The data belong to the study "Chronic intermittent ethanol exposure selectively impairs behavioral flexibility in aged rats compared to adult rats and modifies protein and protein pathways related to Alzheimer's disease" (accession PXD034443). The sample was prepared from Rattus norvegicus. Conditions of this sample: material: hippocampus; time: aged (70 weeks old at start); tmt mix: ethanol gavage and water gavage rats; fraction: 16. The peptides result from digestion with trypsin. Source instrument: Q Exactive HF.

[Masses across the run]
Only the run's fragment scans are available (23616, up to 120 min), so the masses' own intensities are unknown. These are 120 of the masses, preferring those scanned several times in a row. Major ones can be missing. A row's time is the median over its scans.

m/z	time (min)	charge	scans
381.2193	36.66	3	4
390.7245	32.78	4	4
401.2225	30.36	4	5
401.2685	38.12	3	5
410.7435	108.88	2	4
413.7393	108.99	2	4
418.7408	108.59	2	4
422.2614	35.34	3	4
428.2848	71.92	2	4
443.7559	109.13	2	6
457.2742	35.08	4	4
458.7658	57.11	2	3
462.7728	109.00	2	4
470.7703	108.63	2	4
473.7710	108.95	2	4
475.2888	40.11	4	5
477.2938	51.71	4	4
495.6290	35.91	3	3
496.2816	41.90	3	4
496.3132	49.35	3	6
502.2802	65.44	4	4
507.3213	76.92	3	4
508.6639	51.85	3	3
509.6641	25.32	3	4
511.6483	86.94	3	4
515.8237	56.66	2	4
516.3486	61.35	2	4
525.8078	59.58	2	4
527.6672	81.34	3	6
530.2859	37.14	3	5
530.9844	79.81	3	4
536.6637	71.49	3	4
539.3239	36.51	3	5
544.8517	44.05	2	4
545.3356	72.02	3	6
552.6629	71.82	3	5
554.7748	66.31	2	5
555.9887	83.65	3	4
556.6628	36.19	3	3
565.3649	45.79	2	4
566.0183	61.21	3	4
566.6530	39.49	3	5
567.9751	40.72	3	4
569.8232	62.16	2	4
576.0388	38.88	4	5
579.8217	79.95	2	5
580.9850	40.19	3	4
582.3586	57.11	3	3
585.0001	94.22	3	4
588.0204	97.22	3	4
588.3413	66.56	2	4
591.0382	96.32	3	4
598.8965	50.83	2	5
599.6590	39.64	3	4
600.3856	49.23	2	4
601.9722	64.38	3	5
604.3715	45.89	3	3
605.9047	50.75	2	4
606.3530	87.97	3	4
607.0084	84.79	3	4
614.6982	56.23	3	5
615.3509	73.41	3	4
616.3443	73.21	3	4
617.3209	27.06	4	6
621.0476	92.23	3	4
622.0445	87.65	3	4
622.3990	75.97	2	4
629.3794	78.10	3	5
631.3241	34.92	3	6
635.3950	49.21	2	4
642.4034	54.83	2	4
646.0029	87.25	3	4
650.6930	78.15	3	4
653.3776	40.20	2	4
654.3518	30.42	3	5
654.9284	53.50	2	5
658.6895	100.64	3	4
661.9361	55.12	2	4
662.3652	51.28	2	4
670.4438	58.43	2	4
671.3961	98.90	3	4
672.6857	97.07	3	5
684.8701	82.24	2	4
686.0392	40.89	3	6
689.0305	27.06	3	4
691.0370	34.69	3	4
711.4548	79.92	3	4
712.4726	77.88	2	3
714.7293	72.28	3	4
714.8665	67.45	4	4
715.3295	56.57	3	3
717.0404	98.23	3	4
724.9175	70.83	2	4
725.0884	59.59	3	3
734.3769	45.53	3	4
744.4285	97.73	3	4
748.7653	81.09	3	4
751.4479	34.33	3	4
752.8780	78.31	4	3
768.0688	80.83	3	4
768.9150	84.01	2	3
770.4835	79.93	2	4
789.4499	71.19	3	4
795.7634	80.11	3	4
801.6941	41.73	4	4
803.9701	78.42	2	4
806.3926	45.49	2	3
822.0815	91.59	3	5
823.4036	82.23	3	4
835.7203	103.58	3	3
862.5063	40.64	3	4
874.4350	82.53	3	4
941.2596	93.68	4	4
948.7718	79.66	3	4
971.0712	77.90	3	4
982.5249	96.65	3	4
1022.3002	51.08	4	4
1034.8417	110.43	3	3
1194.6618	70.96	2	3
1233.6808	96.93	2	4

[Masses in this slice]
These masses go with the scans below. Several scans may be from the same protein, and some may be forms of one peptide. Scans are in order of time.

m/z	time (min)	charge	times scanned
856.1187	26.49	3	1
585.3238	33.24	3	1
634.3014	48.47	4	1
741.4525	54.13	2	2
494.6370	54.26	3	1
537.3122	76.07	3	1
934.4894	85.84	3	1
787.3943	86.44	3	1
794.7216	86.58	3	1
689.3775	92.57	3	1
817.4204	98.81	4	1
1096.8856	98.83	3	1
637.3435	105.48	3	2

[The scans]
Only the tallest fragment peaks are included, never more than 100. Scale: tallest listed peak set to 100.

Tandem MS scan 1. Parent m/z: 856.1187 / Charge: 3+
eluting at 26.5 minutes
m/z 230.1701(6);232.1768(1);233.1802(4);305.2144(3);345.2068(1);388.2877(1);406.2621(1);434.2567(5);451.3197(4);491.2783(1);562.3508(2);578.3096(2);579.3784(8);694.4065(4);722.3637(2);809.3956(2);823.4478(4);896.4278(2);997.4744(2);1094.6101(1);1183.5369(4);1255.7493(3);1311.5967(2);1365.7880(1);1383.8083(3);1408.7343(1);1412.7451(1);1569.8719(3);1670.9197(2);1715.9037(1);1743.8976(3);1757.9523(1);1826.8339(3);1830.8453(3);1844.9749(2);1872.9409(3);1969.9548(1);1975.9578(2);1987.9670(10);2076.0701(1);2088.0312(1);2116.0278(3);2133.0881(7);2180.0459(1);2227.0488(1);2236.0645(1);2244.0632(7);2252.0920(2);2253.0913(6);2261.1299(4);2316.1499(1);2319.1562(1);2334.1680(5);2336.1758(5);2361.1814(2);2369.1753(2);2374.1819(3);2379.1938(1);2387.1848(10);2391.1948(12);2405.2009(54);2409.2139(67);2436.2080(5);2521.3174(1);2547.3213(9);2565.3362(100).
Annotated peaks:
451.32,y1+ +K(tmtpro)
579.38,y2+ +Q
694.41,y3+ +D
823.45,y4+ +E
1255.75,y5+ +K(tmtpro)
1383.81,y6+ +Q
1569.87,y8+ +GE
1670.92,y9+ +T
1757.95,y10+ +S
1844.97,y11+ +S
2076.07,y14+ +SGS
2133.09,y15+ +G
434.26,b1+ +(tmtpro)-E
491.28,b2+ +G
578.31,b3+ +S
722.36,b5+ +GS
809.40,b6+ +S
896.43,b7+ +S
997.47,b8+ +T
1183.54,b10+ +GE
1311.60,b11+ +Q
1743.90,b12+ +K(tmtpro)
1872.94,b13+ +E
1987.97,b14+ +D
2116.03,b15+ +Q
562.35,y2-NH3+
1365.79,y6-H2O+
1969.95,b14-H2O+
406.26,a1+
1715.90,a12+
2088.03,a15+
305.21,intact tag
Candidate peptides:
* (tmtpro)-EGSGSSSTGEQK(tmtpro)EDQK(tmtpro): 99%
Source protein: Stress-70 protein, mitochondrial (Hspa9, P48721)

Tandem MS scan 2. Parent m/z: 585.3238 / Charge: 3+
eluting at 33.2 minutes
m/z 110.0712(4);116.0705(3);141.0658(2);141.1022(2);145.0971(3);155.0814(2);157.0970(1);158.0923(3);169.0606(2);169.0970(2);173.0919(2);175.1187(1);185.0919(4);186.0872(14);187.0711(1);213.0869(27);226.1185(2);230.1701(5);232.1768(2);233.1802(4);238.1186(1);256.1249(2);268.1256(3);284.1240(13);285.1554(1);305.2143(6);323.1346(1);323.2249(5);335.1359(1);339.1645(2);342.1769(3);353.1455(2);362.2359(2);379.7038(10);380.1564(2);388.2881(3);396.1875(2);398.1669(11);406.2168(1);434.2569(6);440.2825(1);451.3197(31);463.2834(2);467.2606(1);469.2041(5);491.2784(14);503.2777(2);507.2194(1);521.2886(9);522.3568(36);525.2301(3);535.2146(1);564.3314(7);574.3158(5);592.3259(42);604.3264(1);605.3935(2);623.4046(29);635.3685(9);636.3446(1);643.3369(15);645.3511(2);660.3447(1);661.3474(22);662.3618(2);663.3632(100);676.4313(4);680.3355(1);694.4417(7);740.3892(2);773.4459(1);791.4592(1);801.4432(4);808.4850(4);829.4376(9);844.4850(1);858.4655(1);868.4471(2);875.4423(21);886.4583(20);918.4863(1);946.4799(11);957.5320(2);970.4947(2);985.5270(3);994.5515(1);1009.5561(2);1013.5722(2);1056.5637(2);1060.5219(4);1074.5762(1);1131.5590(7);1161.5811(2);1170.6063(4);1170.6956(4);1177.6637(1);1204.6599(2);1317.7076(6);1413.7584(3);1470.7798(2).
Annotated peaks:
451.32,y1+ +K(tmtpro)
522.36,y2+ +A
623.40,y3+ +T
694.44,y4+ +A
808.49,y5+ +N
994.55,y7+ +DA
434.26,b1+ +(tmtpro)-E
521.29,b2+ +S
592.33,b3+ +A
663.36,b4+ +A
875.44,b6+ +PD
946.48,b7+ +A
1060.52,b8+ +N
1131.56,b9+ +A
605.39,y3-H2O+
676.43,y4-H2O+
791.46,y5-NH3+
1074.58,y8-NH3+
503.28,b2-H2O+
574.32,b3-H2O+
645.35,b4-H2O+
564.33,a3+
635.37,a4+
918.49,a7+
141.10,AP-CO internal
145.10,AT-CO internal
155.08,AT-H2O internal
158.09,AN-CO internal
169.10,AP internal
173.09,AT internal
185.09,PD-CO internal
186.09,AN internal
187.07,DA internal
213.09,PD internal
284.12,APD internal
398.17,PDAN internal
469.20,PDANA internal
305.21,intact tag
Candidate peptides:
* (tmtpro)-ESAAPDANATAK(tmtpro): 99%
Source protein: GPRIN family member 3 (Gprin3, A0ABK0LZG4)

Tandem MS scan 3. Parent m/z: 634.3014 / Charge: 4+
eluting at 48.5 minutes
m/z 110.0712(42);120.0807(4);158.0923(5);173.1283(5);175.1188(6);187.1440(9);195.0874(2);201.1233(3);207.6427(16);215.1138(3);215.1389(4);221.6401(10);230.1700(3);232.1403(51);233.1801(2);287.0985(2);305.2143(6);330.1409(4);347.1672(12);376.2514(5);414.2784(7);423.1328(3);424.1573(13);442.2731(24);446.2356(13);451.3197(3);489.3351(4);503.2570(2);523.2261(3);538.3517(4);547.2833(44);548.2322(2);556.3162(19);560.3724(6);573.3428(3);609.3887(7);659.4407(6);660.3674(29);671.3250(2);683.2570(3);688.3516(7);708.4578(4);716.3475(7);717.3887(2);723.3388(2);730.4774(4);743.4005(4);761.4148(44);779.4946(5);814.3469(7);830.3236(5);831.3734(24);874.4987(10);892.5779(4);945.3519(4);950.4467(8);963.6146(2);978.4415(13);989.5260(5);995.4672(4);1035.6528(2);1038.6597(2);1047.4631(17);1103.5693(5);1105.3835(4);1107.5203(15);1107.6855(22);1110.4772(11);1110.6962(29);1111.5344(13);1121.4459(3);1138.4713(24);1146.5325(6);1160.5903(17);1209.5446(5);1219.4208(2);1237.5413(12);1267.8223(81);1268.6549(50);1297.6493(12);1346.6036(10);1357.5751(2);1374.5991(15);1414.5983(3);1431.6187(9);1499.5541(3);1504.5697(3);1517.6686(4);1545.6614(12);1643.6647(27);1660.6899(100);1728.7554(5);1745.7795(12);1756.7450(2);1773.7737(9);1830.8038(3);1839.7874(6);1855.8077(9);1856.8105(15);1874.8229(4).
Annotated peaks:
175.12,y1+ +R
232.14,y2+ +G
347.17,y3+ +D
446.24,y4+ +V
547.28,y5+ +T
660.37,y6+ +L
761.41,y7+ +T
874.50,y8+ +I
989.53,y9+ +D
1103.57,y10+ +N
1160.59,y11+ +G
1297.65,y12+ +H
442.27,b1+ +(tmtpro)-H
221.64,b1++
556.32,b2+ +N
716.35,b3+ +C(cam)
831.37,b4+ +D
978.44,b5+ +F
1138.47,b6+ +C(cam)
1237.54,b7+ +V
1374.60,b8+ +H
1431.62,b9+ +G
1545.66,b10+ +N
1660.69,b11+ +D
1773.77,b12+ +I
1874.82,b13+ +T
158.09,y1-NH3+
215.11,y2-NH3+
330.14,y3-NH3+
743.40,y7-H2O+
814.35,b4-NH3+
1121.45,b6-NH3+
1357.58,b8-NH3+
1414.60,b9-NH3+
1643.66,b11-NH3+
1756.75,b12-NH3+
1856.81,b13-H2O+
414.28,a1+
688.35,a3+
950.45,a5+
1110.48,a6+
1209.54,a7+
1346.60,a8+
1517.67,a10+
1745.78,a12+
173.13,TV-CO internal
187.14,IT-CO internal
195.09,HG internal
201.12,TV internal
215.14,IT internal
287.10,GND internal
423.13,C(cam)DF internal
424.16,HGND internal
110.07,immonium H
120.08,immonium F
305.21,intact tag
Candidate peptides:
* (tmtpro)-HNC(cam)DFC(cam)VHGNDITLTVDGR: 99%
Source protein: Ethanolamine-phosphate cytidylyltransferase (Pcyt2, O88637)

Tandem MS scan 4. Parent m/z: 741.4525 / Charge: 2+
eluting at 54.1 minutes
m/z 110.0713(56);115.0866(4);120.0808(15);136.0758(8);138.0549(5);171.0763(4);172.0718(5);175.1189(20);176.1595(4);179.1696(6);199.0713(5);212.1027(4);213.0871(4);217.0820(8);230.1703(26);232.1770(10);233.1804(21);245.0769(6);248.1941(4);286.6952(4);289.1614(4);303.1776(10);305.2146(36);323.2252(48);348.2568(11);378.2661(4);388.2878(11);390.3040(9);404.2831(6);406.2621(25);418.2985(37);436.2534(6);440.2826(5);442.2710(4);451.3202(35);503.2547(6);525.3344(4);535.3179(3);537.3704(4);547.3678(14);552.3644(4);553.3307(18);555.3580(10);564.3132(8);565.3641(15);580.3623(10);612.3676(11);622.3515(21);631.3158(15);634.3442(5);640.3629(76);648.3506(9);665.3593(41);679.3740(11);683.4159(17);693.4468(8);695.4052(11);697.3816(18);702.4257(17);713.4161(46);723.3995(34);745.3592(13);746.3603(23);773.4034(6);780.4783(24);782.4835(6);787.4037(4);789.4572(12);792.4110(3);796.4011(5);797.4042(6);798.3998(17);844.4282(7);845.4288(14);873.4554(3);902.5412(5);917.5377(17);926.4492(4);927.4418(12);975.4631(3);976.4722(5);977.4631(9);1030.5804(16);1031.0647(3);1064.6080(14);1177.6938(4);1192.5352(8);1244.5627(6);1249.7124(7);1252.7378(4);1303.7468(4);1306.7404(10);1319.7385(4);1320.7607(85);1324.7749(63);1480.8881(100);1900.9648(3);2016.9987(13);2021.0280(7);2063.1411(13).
Annotated peaks:
451.32,y1+ +K(tmtpro)
580.36,y2+ +E
693.45,y3+ +L
780.48,y4+ +S
917.54,y5+ +H
1064.61,y6+ +F
418.30,b1+ +(tmtpro)-L
565.36,b2+ +F
702.43,b3+ +H
789.46,b4+ +S
902.54,b5+ +L
390.30,a1+
537.37,a2+
110.07,immonium H
120.08,immonium F
305.21,intact tag
Candidate peptides:
* (tmtpro)-LFHSLEK(tmtpro): 99%
Source protein: Protein Hook homolog 3 (Hook3, A0A8I5ZWS4)

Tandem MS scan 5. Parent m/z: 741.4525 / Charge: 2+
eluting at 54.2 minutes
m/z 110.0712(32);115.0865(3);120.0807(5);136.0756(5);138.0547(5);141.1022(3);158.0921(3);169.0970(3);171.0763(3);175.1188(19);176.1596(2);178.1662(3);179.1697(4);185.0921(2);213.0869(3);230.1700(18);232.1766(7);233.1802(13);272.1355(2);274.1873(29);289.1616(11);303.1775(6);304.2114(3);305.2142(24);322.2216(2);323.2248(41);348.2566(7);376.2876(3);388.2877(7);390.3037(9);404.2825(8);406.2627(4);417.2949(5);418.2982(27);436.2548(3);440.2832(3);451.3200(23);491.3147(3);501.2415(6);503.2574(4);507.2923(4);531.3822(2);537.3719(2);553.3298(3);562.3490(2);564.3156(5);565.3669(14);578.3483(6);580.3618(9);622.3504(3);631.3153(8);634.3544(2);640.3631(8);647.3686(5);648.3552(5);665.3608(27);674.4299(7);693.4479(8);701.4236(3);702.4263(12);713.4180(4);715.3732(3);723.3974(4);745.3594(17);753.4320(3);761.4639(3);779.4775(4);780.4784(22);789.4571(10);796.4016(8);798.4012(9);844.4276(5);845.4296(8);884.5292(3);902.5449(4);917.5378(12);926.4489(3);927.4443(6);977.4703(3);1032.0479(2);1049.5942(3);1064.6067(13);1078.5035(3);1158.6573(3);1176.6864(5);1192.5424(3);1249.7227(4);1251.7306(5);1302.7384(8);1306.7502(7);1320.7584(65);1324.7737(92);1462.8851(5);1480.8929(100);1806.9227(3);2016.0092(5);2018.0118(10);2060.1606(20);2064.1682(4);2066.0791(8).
The same precursor as scan 4 and at about the same time. Shared peaks include that scan's b4+, b5+, y1+, y2+, y3+, y4+, y5+ and y6+.
Annotated peaks:
451.32,y1+ +K(tmtpro)
580.36,y2+ +E
693.45,y3+ +L
780.48,y4+ +S
917.54,y5+ +H
1064.61,y6+ +F
418.30,b1+ +(tmtpro)-L
565.37,b2+ +F
702.43,b3+ +H
789.46,b4+ +S
902.54,b5+ +L
562.35,y2-H2O+
884.53,b5-H2O+
507.29,b6-H2O++
390.30,a1+
537.37,a2+
674.43,a3+
761.46,a4+
110.07,immonium H
120.08,immonium F
305.21,intact tag
Candidate peptides:
* (tmtpro)-LFHSLEK(tmtpro): 99%
Source protein: Protein Hook homolog 3 (Hook3, A0A8I5ZWS4)

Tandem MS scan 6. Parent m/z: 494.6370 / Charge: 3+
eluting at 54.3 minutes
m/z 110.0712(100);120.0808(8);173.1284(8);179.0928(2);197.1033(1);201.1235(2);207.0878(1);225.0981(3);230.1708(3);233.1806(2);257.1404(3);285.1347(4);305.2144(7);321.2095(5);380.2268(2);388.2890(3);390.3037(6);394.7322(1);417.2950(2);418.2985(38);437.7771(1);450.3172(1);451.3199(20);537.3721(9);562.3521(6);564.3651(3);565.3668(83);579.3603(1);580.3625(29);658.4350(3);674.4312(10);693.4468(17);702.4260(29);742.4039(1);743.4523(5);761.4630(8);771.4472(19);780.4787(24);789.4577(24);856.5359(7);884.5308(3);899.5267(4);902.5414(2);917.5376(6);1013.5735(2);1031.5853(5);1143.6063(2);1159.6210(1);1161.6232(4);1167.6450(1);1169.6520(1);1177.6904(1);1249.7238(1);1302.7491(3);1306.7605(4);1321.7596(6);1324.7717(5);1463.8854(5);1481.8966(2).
Same neutral mass as scan 4, at another charge and at about the same time. Recurring here: that scan's b3+, b4+, b5+, y1+, y2+, y3+, y4+ and y5+.
Annotated peaks:
451.32,y1+ +K(tmtpro)
580.36,y2+ +E
693.45,y3+ +L
780.48,y4+ +S
917.54,y5+ +H
418.30,b1+ +(tmtpro)-L
565.37,b2+ +F
702.43,b3+ +H
789.46,b4+ +S
902.54,b5+ +L
1031.59,b6+ +E
562.35,y2-H2O+
899.53,y5-H2O+
771.45,b4-H2O+
884.53,b5-H2O+
1013.57,b6-H2O+
390.30,a1+
537.37,a2+
674.43,a3+
761.46,a4+
1481.90,precursor+
173.13,SL-CO internal
197.10,HS-CO internal
201.12,SL internal
207.09,HS-H2O internal
225.10,HS internal
257.14,FH-CO internal
285.13,FH internal
110.07,immonium H
120.08,immonium F
305.21,intact tag
Candidate peptides:
* (tmtpro)-LFHSLEK(tmtpro): 99%
Source protein: Protein Hook homolog 3 (Hook3, A0A8I5ZWS4)

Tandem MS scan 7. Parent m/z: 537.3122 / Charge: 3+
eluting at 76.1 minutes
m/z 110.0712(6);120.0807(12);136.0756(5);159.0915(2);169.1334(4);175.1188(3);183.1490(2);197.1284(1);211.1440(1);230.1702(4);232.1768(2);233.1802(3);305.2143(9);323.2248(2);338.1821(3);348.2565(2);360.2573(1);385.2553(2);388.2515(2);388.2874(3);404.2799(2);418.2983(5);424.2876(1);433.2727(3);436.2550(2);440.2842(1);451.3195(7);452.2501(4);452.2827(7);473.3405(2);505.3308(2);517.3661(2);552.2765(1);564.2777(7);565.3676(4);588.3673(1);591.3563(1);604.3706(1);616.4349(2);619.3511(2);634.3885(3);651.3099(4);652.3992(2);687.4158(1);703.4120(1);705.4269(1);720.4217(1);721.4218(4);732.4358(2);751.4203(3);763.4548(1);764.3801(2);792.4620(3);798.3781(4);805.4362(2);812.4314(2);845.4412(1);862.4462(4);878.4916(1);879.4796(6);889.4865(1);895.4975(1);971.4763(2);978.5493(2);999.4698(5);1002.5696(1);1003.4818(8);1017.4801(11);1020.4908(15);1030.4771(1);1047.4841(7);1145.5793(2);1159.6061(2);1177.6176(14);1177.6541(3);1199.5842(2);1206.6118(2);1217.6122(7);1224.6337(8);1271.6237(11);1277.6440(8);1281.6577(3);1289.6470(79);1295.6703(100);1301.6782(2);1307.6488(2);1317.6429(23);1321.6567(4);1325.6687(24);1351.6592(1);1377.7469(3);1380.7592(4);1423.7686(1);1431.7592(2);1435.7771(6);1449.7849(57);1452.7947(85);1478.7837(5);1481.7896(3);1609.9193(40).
Annotated peaks: no assignments
Candidate peptides: no confident match

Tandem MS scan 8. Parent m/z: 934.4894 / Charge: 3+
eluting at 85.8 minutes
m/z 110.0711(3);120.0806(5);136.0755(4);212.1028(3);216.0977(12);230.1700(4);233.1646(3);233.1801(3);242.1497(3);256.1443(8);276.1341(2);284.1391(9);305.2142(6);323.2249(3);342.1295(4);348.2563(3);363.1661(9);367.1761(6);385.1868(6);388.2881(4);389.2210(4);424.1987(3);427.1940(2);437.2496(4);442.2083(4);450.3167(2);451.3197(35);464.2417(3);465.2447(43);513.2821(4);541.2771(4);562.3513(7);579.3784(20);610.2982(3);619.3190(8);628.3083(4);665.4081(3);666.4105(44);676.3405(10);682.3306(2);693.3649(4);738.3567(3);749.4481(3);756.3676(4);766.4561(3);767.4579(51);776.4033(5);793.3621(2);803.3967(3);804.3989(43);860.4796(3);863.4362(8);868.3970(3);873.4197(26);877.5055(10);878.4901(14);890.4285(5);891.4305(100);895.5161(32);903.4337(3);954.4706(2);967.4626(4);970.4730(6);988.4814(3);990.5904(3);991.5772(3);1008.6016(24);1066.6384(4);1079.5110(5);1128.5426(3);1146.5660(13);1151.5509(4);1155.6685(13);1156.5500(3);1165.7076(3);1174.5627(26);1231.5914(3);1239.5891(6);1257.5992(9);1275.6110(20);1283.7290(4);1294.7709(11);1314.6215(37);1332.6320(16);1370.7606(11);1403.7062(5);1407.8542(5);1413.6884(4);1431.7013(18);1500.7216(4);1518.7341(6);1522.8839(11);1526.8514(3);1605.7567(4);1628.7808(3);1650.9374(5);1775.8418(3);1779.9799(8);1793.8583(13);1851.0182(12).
Annotated peaks:
451.32,y1+ +K(tmtpro)
579.38,y2+ +Q
666.41,y3+ +S
767.46,y4+ +T
895.52,y5+ +Q
1008.60,y6+ +L
1155.67,y7+ +F
1283.73,y8+ +Q
1370.76,y9+ +S
1526.85,y11+ +GV
465.24,b1+ +(tmtpro)-C(cam)
619.32,b3+ +PG
676.34,b4+ +G
804.40,b5+ +Q
891.43,b6+ +S
988.48,b7+ +P
1174.56,b8+ +W
1275.61,b9+ +T
1332.63,b10+ +G
1431.70,b11+ +V
1518.73,b12+ +S
1793.86,b14+ +QF
562.35,y2-NH3+
749.45,y4-H2O+
877.51,y5-H2O+
878.49,y5-NH3+
990.59,y6-H2O+
991.58,y6-NH3+
873.42,b6-H2O+
970.47,b7-H2O+
1156.55,b8-H2O+
1257.60,b9-H2O+
1314.62,b10-H2O+
1413.69,b11-H2O+
1500.72,b12-H2O+
1628.78,b13-H2O+
1775.84,b14-H2O+
437.25,a1+
776.40,a5+
863.44,a6+
1146.57,a8+
1403.71,a11+
212.10,PGG internal
216.10,QS internal
242.15,LQ internal
256.14,PW-CO internal
276.13,QF internal
284.14,PW internal
363.17,SQF internal
367.18,PWT-H2O internal
385.19,PWT internal
389.22,QFL internal
427.19,PGGQS internal
442.21,PWTG internal
541.28,PWTGV internal
628.31,PWTGVS internal
120.08,immonium F
305.21,intact tag
Candidate peptides:
* (tmtpro)-C(cam)PGGQSPWTGVSQFLQTSQK(tmtpro): 99%
Source protein: Ethanolamine-phosphate cytidylyltransferase (Pcyt2, O88637)

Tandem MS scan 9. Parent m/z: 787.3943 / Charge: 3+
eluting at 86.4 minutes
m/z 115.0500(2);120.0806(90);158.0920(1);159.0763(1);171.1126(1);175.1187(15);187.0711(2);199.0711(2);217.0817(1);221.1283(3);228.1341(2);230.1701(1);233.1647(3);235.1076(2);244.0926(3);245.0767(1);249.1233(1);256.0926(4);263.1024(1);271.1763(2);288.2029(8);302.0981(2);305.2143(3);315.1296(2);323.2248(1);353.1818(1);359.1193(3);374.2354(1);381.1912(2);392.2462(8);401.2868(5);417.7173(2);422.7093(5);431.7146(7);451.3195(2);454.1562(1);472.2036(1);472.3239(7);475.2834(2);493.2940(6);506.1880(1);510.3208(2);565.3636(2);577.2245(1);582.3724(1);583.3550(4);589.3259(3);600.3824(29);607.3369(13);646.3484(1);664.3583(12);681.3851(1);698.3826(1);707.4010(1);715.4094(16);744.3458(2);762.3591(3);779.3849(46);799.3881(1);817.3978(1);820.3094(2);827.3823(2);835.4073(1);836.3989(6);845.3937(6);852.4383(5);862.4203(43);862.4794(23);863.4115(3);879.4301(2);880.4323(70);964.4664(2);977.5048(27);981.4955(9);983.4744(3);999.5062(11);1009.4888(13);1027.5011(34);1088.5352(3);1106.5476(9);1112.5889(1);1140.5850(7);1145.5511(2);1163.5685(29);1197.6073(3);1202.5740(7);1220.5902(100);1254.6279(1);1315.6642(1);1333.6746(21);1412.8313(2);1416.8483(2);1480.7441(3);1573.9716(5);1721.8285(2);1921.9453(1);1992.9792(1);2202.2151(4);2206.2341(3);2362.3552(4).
Annotated peaks:
175.12,y1+ +R
288.20,y2+ +L
401.29,y3+ +L
472.32,y4+ +A
600.38,y5+ +Q
715.41,y6+ +D
862.48,y7+ +F
977.50,y8+ +D
1106.55,y9+ +E
1163.57,y10+ +G
1220.59,y11+ +G
1333.67,y12+ +L
1480.74,y13+ +F
392.25,b1+ +(tmtpro)-S
493.29,b2+ +T
607.34,b3+ +N
664.36,b4+ +G
779.38,b5+ +D
880.43,b6+ +T
1027.50,b7+ +F
1140.59,b8+ +L
1197.61,b9+ +G
1254.63,b10+ +G
158.09,y1-NH3+
271.18,y2-NH3+
583.36,y5-NH3+
698.38,y6-NH3+
1088.54,y9-H2O+
1145.55,y10-H2O+
1202.57,y11-H2O+
1315.66,y12-H2O+
475.28,b2-H2O+
589.33,b3-H2O+
646.35,b4-H2O+
762.36,b5-NH3+
862.42,b6-H2O+
863.41,b6-NH3+
1009.49,b7-H2O+
852.44,a6+
999.51,a7+
1112.59,a8+
115.05,GG internal
159.08,GE-CO internal
171.11,LG internal
187.07,GE internal
199.07,DT-H2O internal
217.08,DT internal
221.13,TF-CO internal
228.13,LGG internal
235.11,DF-CO internal
244.09,DQ internal
245.08,ED internal
249.12,TF internal
263.10,DF internal
302.10,GED internal
315.13,DQA internal
359.12,GGED internal
506.19,DFDQ internal
120.08,immonium F
305.21,intact tag
Candidate peptides:
* (tmtpro)-STNGDTFLGGEDFDQALLR: 99%
Source protein: Stress-70 protein, mitochondrial (Hspa9, P48721)

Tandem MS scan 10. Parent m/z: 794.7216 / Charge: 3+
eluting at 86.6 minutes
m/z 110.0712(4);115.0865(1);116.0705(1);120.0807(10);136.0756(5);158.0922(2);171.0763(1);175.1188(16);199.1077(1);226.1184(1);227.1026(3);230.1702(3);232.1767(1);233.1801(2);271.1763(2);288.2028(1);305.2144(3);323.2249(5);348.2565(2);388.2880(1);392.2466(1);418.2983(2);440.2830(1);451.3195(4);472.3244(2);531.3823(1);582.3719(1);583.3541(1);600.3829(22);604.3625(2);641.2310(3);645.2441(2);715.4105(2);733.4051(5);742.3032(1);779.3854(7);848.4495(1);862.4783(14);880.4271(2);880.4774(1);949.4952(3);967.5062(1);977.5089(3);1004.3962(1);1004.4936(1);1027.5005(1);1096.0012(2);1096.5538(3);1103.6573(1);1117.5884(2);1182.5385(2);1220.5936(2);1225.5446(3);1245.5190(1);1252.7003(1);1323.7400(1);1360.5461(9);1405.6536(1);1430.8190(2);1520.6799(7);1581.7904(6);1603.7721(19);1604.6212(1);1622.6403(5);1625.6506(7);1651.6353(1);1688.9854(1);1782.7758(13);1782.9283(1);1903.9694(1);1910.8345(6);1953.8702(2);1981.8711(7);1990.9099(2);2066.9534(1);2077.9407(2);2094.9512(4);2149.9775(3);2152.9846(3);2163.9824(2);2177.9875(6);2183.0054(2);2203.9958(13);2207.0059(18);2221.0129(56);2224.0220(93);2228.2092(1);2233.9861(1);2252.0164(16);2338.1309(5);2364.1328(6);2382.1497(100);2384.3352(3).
Annotated peaks: no assignments
Candidate peptides: no peptide assigned

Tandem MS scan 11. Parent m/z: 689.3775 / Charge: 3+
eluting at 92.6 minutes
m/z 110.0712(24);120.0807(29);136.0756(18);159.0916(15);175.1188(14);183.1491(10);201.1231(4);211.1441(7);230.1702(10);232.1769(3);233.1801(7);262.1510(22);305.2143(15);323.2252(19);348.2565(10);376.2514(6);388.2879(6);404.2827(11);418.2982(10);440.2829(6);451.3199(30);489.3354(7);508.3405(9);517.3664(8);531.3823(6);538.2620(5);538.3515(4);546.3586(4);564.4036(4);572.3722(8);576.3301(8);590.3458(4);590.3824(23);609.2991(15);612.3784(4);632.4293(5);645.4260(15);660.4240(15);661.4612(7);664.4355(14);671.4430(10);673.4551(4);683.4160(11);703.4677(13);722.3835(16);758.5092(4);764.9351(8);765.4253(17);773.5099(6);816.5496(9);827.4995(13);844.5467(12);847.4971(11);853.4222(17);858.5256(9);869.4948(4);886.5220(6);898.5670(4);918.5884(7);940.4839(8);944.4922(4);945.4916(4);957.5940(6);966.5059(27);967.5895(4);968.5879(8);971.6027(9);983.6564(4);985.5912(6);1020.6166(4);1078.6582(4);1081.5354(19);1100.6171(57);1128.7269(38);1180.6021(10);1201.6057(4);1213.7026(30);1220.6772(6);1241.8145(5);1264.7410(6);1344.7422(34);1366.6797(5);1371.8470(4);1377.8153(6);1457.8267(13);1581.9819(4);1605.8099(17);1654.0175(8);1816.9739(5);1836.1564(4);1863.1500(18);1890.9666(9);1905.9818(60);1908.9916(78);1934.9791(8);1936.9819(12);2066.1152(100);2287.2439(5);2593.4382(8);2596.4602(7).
Annotated peaks:
175.12,y1+ +R
262.15,y2+ +S
538.26,y4+ +FE
609.30,y5+ +A
722.38,y6+ +I
853.42,y7+ +M
966.51,y8+ +L
1081.54,y9+ +D
1180.60,y10+ +V
1366.68,y11+ +W
1605.81,y14+ +PAA
886.52,b5+
985.59,b6+ +V
1100.62,b7+ +D
1213.70,b8+ +L
1344.74,b9+ +M
1457.83,b10+ +I
764.94,b11++ +A
612.38,b3-NH3+
683.42,b4-NH3+
869.49,b5-NH3+
858.53,a5+
957.59,a6+
2066.12,precursor+
120.08,immonium F
159.09,immonium W
305.21,intact tag
Candidate peptides:
* (tmtpro)-RPAAWVDLMIAFESR: 99%
Source protein: Heat shock 70 kDa protein 12A (Hspa12a, A0A8I6A691)

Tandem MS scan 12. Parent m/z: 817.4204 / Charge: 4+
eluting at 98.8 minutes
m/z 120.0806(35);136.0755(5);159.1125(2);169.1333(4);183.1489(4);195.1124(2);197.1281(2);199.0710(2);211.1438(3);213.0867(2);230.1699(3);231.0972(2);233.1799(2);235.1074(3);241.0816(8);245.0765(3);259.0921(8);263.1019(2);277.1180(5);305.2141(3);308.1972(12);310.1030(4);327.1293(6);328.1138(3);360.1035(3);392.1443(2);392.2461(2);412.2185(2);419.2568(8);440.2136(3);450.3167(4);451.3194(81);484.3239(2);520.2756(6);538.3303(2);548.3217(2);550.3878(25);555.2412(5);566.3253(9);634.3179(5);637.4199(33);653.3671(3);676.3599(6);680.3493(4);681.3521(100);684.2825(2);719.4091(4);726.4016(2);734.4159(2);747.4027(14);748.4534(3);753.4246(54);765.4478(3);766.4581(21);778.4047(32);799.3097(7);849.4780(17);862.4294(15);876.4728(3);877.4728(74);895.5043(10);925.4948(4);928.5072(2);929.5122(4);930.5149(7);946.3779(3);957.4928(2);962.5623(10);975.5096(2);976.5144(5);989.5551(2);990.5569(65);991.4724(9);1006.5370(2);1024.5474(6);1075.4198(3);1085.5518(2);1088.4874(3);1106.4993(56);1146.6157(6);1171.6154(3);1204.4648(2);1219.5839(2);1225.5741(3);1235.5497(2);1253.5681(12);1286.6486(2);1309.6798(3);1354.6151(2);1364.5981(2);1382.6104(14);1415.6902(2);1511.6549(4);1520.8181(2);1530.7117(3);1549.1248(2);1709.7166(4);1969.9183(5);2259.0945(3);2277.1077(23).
Annotated peaks:
451.32,y1+ +K(tmtpro)
550.39,y2+ +V
637.42,y3+ +S
766.46,y4+ +E
895.50,y5+ +E
1024.55,y6+ +E
1171.62,y7+ +F
1286.65,y8+ +D
1415.69,y9+ +E
1530.71,y10+ +D
1969.92,y14+
2277.11,y17+ +PPL
419.26,b1+ +(tmtpro)-N
566.33,b2+ +F
681.35,b3+ +D
778.40,b4+ +P
877.47,b5+ +V
990.56,b6+ +L
748.45,y4-H2O+
1006.54,y6-H2O+
2259.09,y17-H2O+
538.33,a2+
849.48,a5+
962.56,a6+
169.13,PV-CO internal
183.15,LP-CO internal
195.11,PP internal
197.13,PV internal
211.14,LP internal
213.09,DP internal
231.10,EE-CO internal
235.11,FD-CO internal
241.08,EE-H2O internal
245.08,DE internal
259.09,EE internal
263.10,FD internal
277.12,FE internal
308.20,LPP internal
327.13,PDN internal
360.10,DED internal
392.14,EDF internal
440.21,LPDN internal
520.28,PPLPD internal
555.24,PDNID internal
634.32,PPLPDN internal
684.28,PDNIDE internal
120.08,immonium F
305.21,intact tag
Candidate peptides:
* (tmtpro)-NFDPVLPPLPDNIDEDFEEESVK(tmtpro): 99%
Source protein: MAGUK p55 subfamily member 3 (Mpp3, O88954)

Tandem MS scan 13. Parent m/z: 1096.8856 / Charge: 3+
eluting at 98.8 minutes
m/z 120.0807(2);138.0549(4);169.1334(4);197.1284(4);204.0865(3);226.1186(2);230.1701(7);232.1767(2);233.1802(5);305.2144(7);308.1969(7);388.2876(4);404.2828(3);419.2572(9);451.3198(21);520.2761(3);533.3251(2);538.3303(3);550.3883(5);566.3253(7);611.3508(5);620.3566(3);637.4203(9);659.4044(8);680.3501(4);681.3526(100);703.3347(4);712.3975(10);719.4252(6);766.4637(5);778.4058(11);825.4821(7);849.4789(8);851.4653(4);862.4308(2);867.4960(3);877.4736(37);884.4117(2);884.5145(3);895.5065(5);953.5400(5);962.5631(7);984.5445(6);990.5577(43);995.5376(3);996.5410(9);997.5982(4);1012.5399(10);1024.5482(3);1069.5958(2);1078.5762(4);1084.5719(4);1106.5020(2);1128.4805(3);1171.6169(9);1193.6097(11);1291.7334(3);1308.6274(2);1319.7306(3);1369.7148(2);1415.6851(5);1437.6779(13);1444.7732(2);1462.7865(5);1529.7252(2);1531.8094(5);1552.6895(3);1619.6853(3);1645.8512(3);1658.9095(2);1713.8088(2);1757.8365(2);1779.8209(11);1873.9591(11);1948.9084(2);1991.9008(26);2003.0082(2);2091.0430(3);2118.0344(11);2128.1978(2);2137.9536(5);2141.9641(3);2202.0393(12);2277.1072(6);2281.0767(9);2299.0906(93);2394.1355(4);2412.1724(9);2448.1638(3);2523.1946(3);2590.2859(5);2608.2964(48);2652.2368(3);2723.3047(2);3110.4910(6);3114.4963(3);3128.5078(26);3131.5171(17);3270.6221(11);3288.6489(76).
Against scan 12, the neutral mass is about 21.98 Da heavier. Recurring here: scan 12's y1+, y2+, y3+, y4+, y5+, y6+, y7+ and y9+. Shifted by that mass: that scan's y14+ to 1991.90, y17+ to 2299.09.
Annotated peaks:
451.32,y1+ +K(tmtpro)
550.39,y2+ +V
637.42,y3+ +S
766.46,y4+ +E
895.51,y5+ +E
1024.55,y6+ +E
1171.62,y7+ +F
1415.69,y9+ +ED
1757.84,y12+ +NID
1991.90,y14+ +PD(na)
2202.04,y16+ +PL
2299.09,y17+ +P
2412.17,y18+ +L
2608.30,y20+ +PV
2723.30,y21+ +D
419.26,b1+ +(tmtpro)-N
566.33,b2+ +F
681.35,b3+ +D
778.41,b4+ +P
877.47,b5+ +V
990.56,b6+ +L
1531.81,b11+
1645.85,b12+ +N
1873.96,b14+ +ID
2003.01,b15+ +E
2118.03,b16+ +D
2394.14,b18+ +FE
2523.19,b19+ +E
2652.24,b20+ +E
2281.08,y17-H2O+
2590.29,y20-H2O+
1069.60,b7-H2O+
538.33,a2+
849.48,a5+
962.56,a6+
3288.65,precursor+
169.13,PV-CO internal
197.13,PV internal
308.20,LPP internal
120.08,immonium F
305.21,intact tag
Candidate peptides:
* (tmtpro)-NFDPVLPPLPDNIDEDFEEESVK(tmtpro) with a sodium ion in place of a proton (+21.982 Da); the site is not settled: 90%
Source protein: MAGUK p55 subfamily member 3 (Mpp3, O88954)

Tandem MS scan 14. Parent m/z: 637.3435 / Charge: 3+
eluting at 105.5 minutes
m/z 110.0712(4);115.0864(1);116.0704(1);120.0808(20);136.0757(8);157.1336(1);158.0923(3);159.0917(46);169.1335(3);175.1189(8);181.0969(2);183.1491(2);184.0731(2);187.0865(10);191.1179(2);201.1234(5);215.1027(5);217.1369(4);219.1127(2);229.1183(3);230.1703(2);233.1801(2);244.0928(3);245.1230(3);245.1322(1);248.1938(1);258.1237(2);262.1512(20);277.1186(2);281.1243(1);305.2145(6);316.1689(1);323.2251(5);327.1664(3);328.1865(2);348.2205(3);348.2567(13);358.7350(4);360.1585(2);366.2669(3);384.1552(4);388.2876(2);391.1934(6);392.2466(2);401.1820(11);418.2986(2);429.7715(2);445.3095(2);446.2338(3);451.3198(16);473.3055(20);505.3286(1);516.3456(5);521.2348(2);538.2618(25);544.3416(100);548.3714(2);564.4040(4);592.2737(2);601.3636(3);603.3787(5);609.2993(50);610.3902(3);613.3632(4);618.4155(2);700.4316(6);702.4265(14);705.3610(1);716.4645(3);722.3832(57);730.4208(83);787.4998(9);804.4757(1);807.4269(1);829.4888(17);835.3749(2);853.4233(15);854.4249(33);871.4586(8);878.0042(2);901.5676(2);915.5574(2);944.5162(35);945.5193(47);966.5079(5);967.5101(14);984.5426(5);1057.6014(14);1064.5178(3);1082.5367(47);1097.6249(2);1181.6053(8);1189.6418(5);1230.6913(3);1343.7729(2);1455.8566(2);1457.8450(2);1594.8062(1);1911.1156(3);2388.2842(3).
Against scan 11, the neutral mass is about 156.10 Da lighter. Shared peaks include that scan's y1+, y2+, y4+, y5+, y6+, y7+ and y8+. Shifted by that mass: that scan's b5+ to 730.42 (b4+ here), b6+ to 829.49 (b5+ here), b7+ to 944.52 (b6+ here), b8+ to 1057.60 (b7+ here).
Annotated peaks:
175.12,y1+ +R
262.15,y2+ +S
391.19,y3+ +E
538.26,y4+ +F
609.30,y5+ +A
722.38,y6+ +I
853.42,y7+ +M
966.51,y8+ +L
473.31,b2+ +(tmtpro)-PA
544.34,b3+ +A
730.42,b4+ +W
829.49,b5+ +V
944.52,b6+ +D
1057.60,b7+ +L
158.09,y1-NH3+
245.12,y2-NH3+
521.23,y4-NH3+
592.27,y5-NH3+
705.36,y6-NH3+
1064.52,y9-NH3+
445.31,a2+
516.35,a3+
702.43,a4+
191.12,AF-CO internal
201.12,DL-CO internal
215.10,VD internal
217.14,LM-CO internal
219.11,AF internal
229.12,DL internal
245.13,LM internal
258.12,AW internal
277.12,FE internal
316.17,MIA internal
328.19,VDL internal
360.16,DLM internal
401.18,WVD internal
120.08,immonium F
159.09,immonium W
305.21,intact tag
Candidate peptides:
* (tmtpro)-PAAWVDLMIAFESR: 99%
Source protein: Heat shock 70 kDa protein 12A (Hspa12a, A0A8I6A691)

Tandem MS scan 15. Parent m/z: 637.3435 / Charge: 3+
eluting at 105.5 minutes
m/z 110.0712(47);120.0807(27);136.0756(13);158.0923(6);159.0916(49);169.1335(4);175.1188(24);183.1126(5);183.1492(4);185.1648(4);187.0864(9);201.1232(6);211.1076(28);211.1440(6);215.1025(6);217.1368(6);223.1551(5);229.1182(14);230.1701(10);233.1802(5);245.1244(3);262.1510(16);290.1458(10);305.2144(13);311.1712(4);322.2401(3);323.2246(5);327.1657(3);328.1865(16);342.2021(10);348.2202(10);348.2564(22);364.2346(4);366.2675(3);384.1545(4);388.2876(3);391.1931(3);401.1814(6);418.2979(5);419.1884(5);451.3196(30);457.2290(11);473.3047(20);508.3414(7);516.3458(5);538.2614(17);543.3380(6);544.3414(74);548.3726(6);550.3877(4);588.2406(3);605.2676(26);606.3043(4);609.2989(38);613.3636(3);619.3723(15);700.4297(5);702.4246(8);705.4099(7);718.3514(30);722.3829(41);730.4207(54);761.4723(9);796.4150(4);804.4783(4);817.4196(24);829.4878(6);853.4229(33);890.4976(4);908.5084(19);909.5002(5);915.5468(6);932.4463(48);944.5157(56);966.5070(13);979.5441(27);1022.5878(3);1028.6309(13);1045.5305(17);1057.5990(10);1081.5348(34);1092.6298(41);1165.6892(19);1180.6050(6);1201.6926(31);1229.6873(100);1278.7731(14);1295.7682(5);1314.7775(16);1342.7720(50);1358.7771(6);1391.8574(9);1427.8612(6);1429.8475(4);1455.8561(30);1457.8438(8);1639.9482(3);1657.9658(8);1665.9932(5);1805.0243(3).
The same precursor as scan 14 and at about the same time. The peaks in common include that scan's y1+, y2+, y3+, y4+, y5+, y6+, y7+ and y8+.
Annotated peaks:
175.12,y1+ +R
262.15,y2+ +S
391.19,y3+ +E
538.26,y4+ +F
609.30,y5+ +A
722.38,y6+ +I
853.42,y7+ +M
966.51,y8+ +L
1081.53,y9+ +D
1180.61,y10+ +V
473.30,b2+ +(tmtpro)-PA
544.34,b3+ +A
730.42,b4+ +W
829.49,b5+ +V
944.52,b6+ +D
1057.60,b7+ +L
158.09,y1-NH3+
245.12,y2-NH3+
516.35,a3+
702.42,a4+
328.19,VDL internal
401.18,WVD internal
120.08,immonium F
159.09,immonium W
305.21,intact tag
Candidate peptides:
* (tmtpro)-PAAWVDLMIAFESR: 99%
Source protein: Heat shock 70 kDa protein 12A (Hspa12a, A0A8I6A691)

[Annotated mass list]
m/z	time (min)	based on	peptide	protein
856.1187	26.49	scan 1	(tmtpro)-EGSGSSSTGEQK(tmtpro)EDQK(tmtpro)	Hspa9
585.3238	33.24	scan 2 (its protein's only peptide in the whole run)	(tmtpro)-ESAAPDANATAK(tmtpro)	Gprin3 (rests on one peptide)
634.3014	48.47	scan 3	(tmtpro)-HNC(cam)DFC(cam)VHGNDITLTVDGR	Pcyt2
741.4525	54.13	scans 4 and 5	(tmtpro)-LFHSLEK(tmtpro)	Hook3
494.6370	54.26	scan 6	(tmtpro)-LFHSLEK(tmtpro)	Hook3
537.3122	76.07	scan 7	unknown	-
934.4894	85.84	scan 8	(tmtpro)-C(cam)PGGQSPWTGVSQFLQTSQK(tmtpro)	Pcyt2
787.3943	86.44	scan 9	(tmtpro)-STNGDTFLGGEDFDQALLR	Hspa9
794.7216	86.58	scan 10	unknown	-
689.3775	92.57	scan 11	(tmtpro)-RPAAWVDLMIAFESR	Hspa12a
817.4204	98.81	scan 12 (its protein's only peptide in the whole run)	(tmtpro)-NFDPVLPPLPDNIDEDFEEESVK(tmtpro)	Mpp3 (rests on one peptide)
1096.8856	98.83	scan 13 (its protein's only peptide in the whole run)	(tmtpro)-NFDPVLPPLPDNIDEDFEEESVK(tmtpro), carrying a sodium ion in place of a proton (+21.982 Da) at an undetermined site	Mpp3 (rests on one peptide)
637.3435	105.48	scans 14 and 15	(tmtpro)-PAAWVDLMIAFESR	Hspa12a

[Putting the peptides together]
- Scans 1 and 9: 2 peptides of Stress-70 protein, mitochondrial (Hspa9, P48721). These scans cover residues 266-284 and 660-675 of its 679 residues.
- Scans 3 and 8: 2 peptides of Ethanolamine-phosphate cytidylyltransferase (Pcyt2, O88637). These scans cover residues 105-123 and 198-217 of its 404 residues.
- Scans 11, 14 and 15: 2 peptides of Heat shock 70 kDa protein 12A (Hspa12a, A0A8I6A691). These scans cover residues 391-405 of its 691 residues.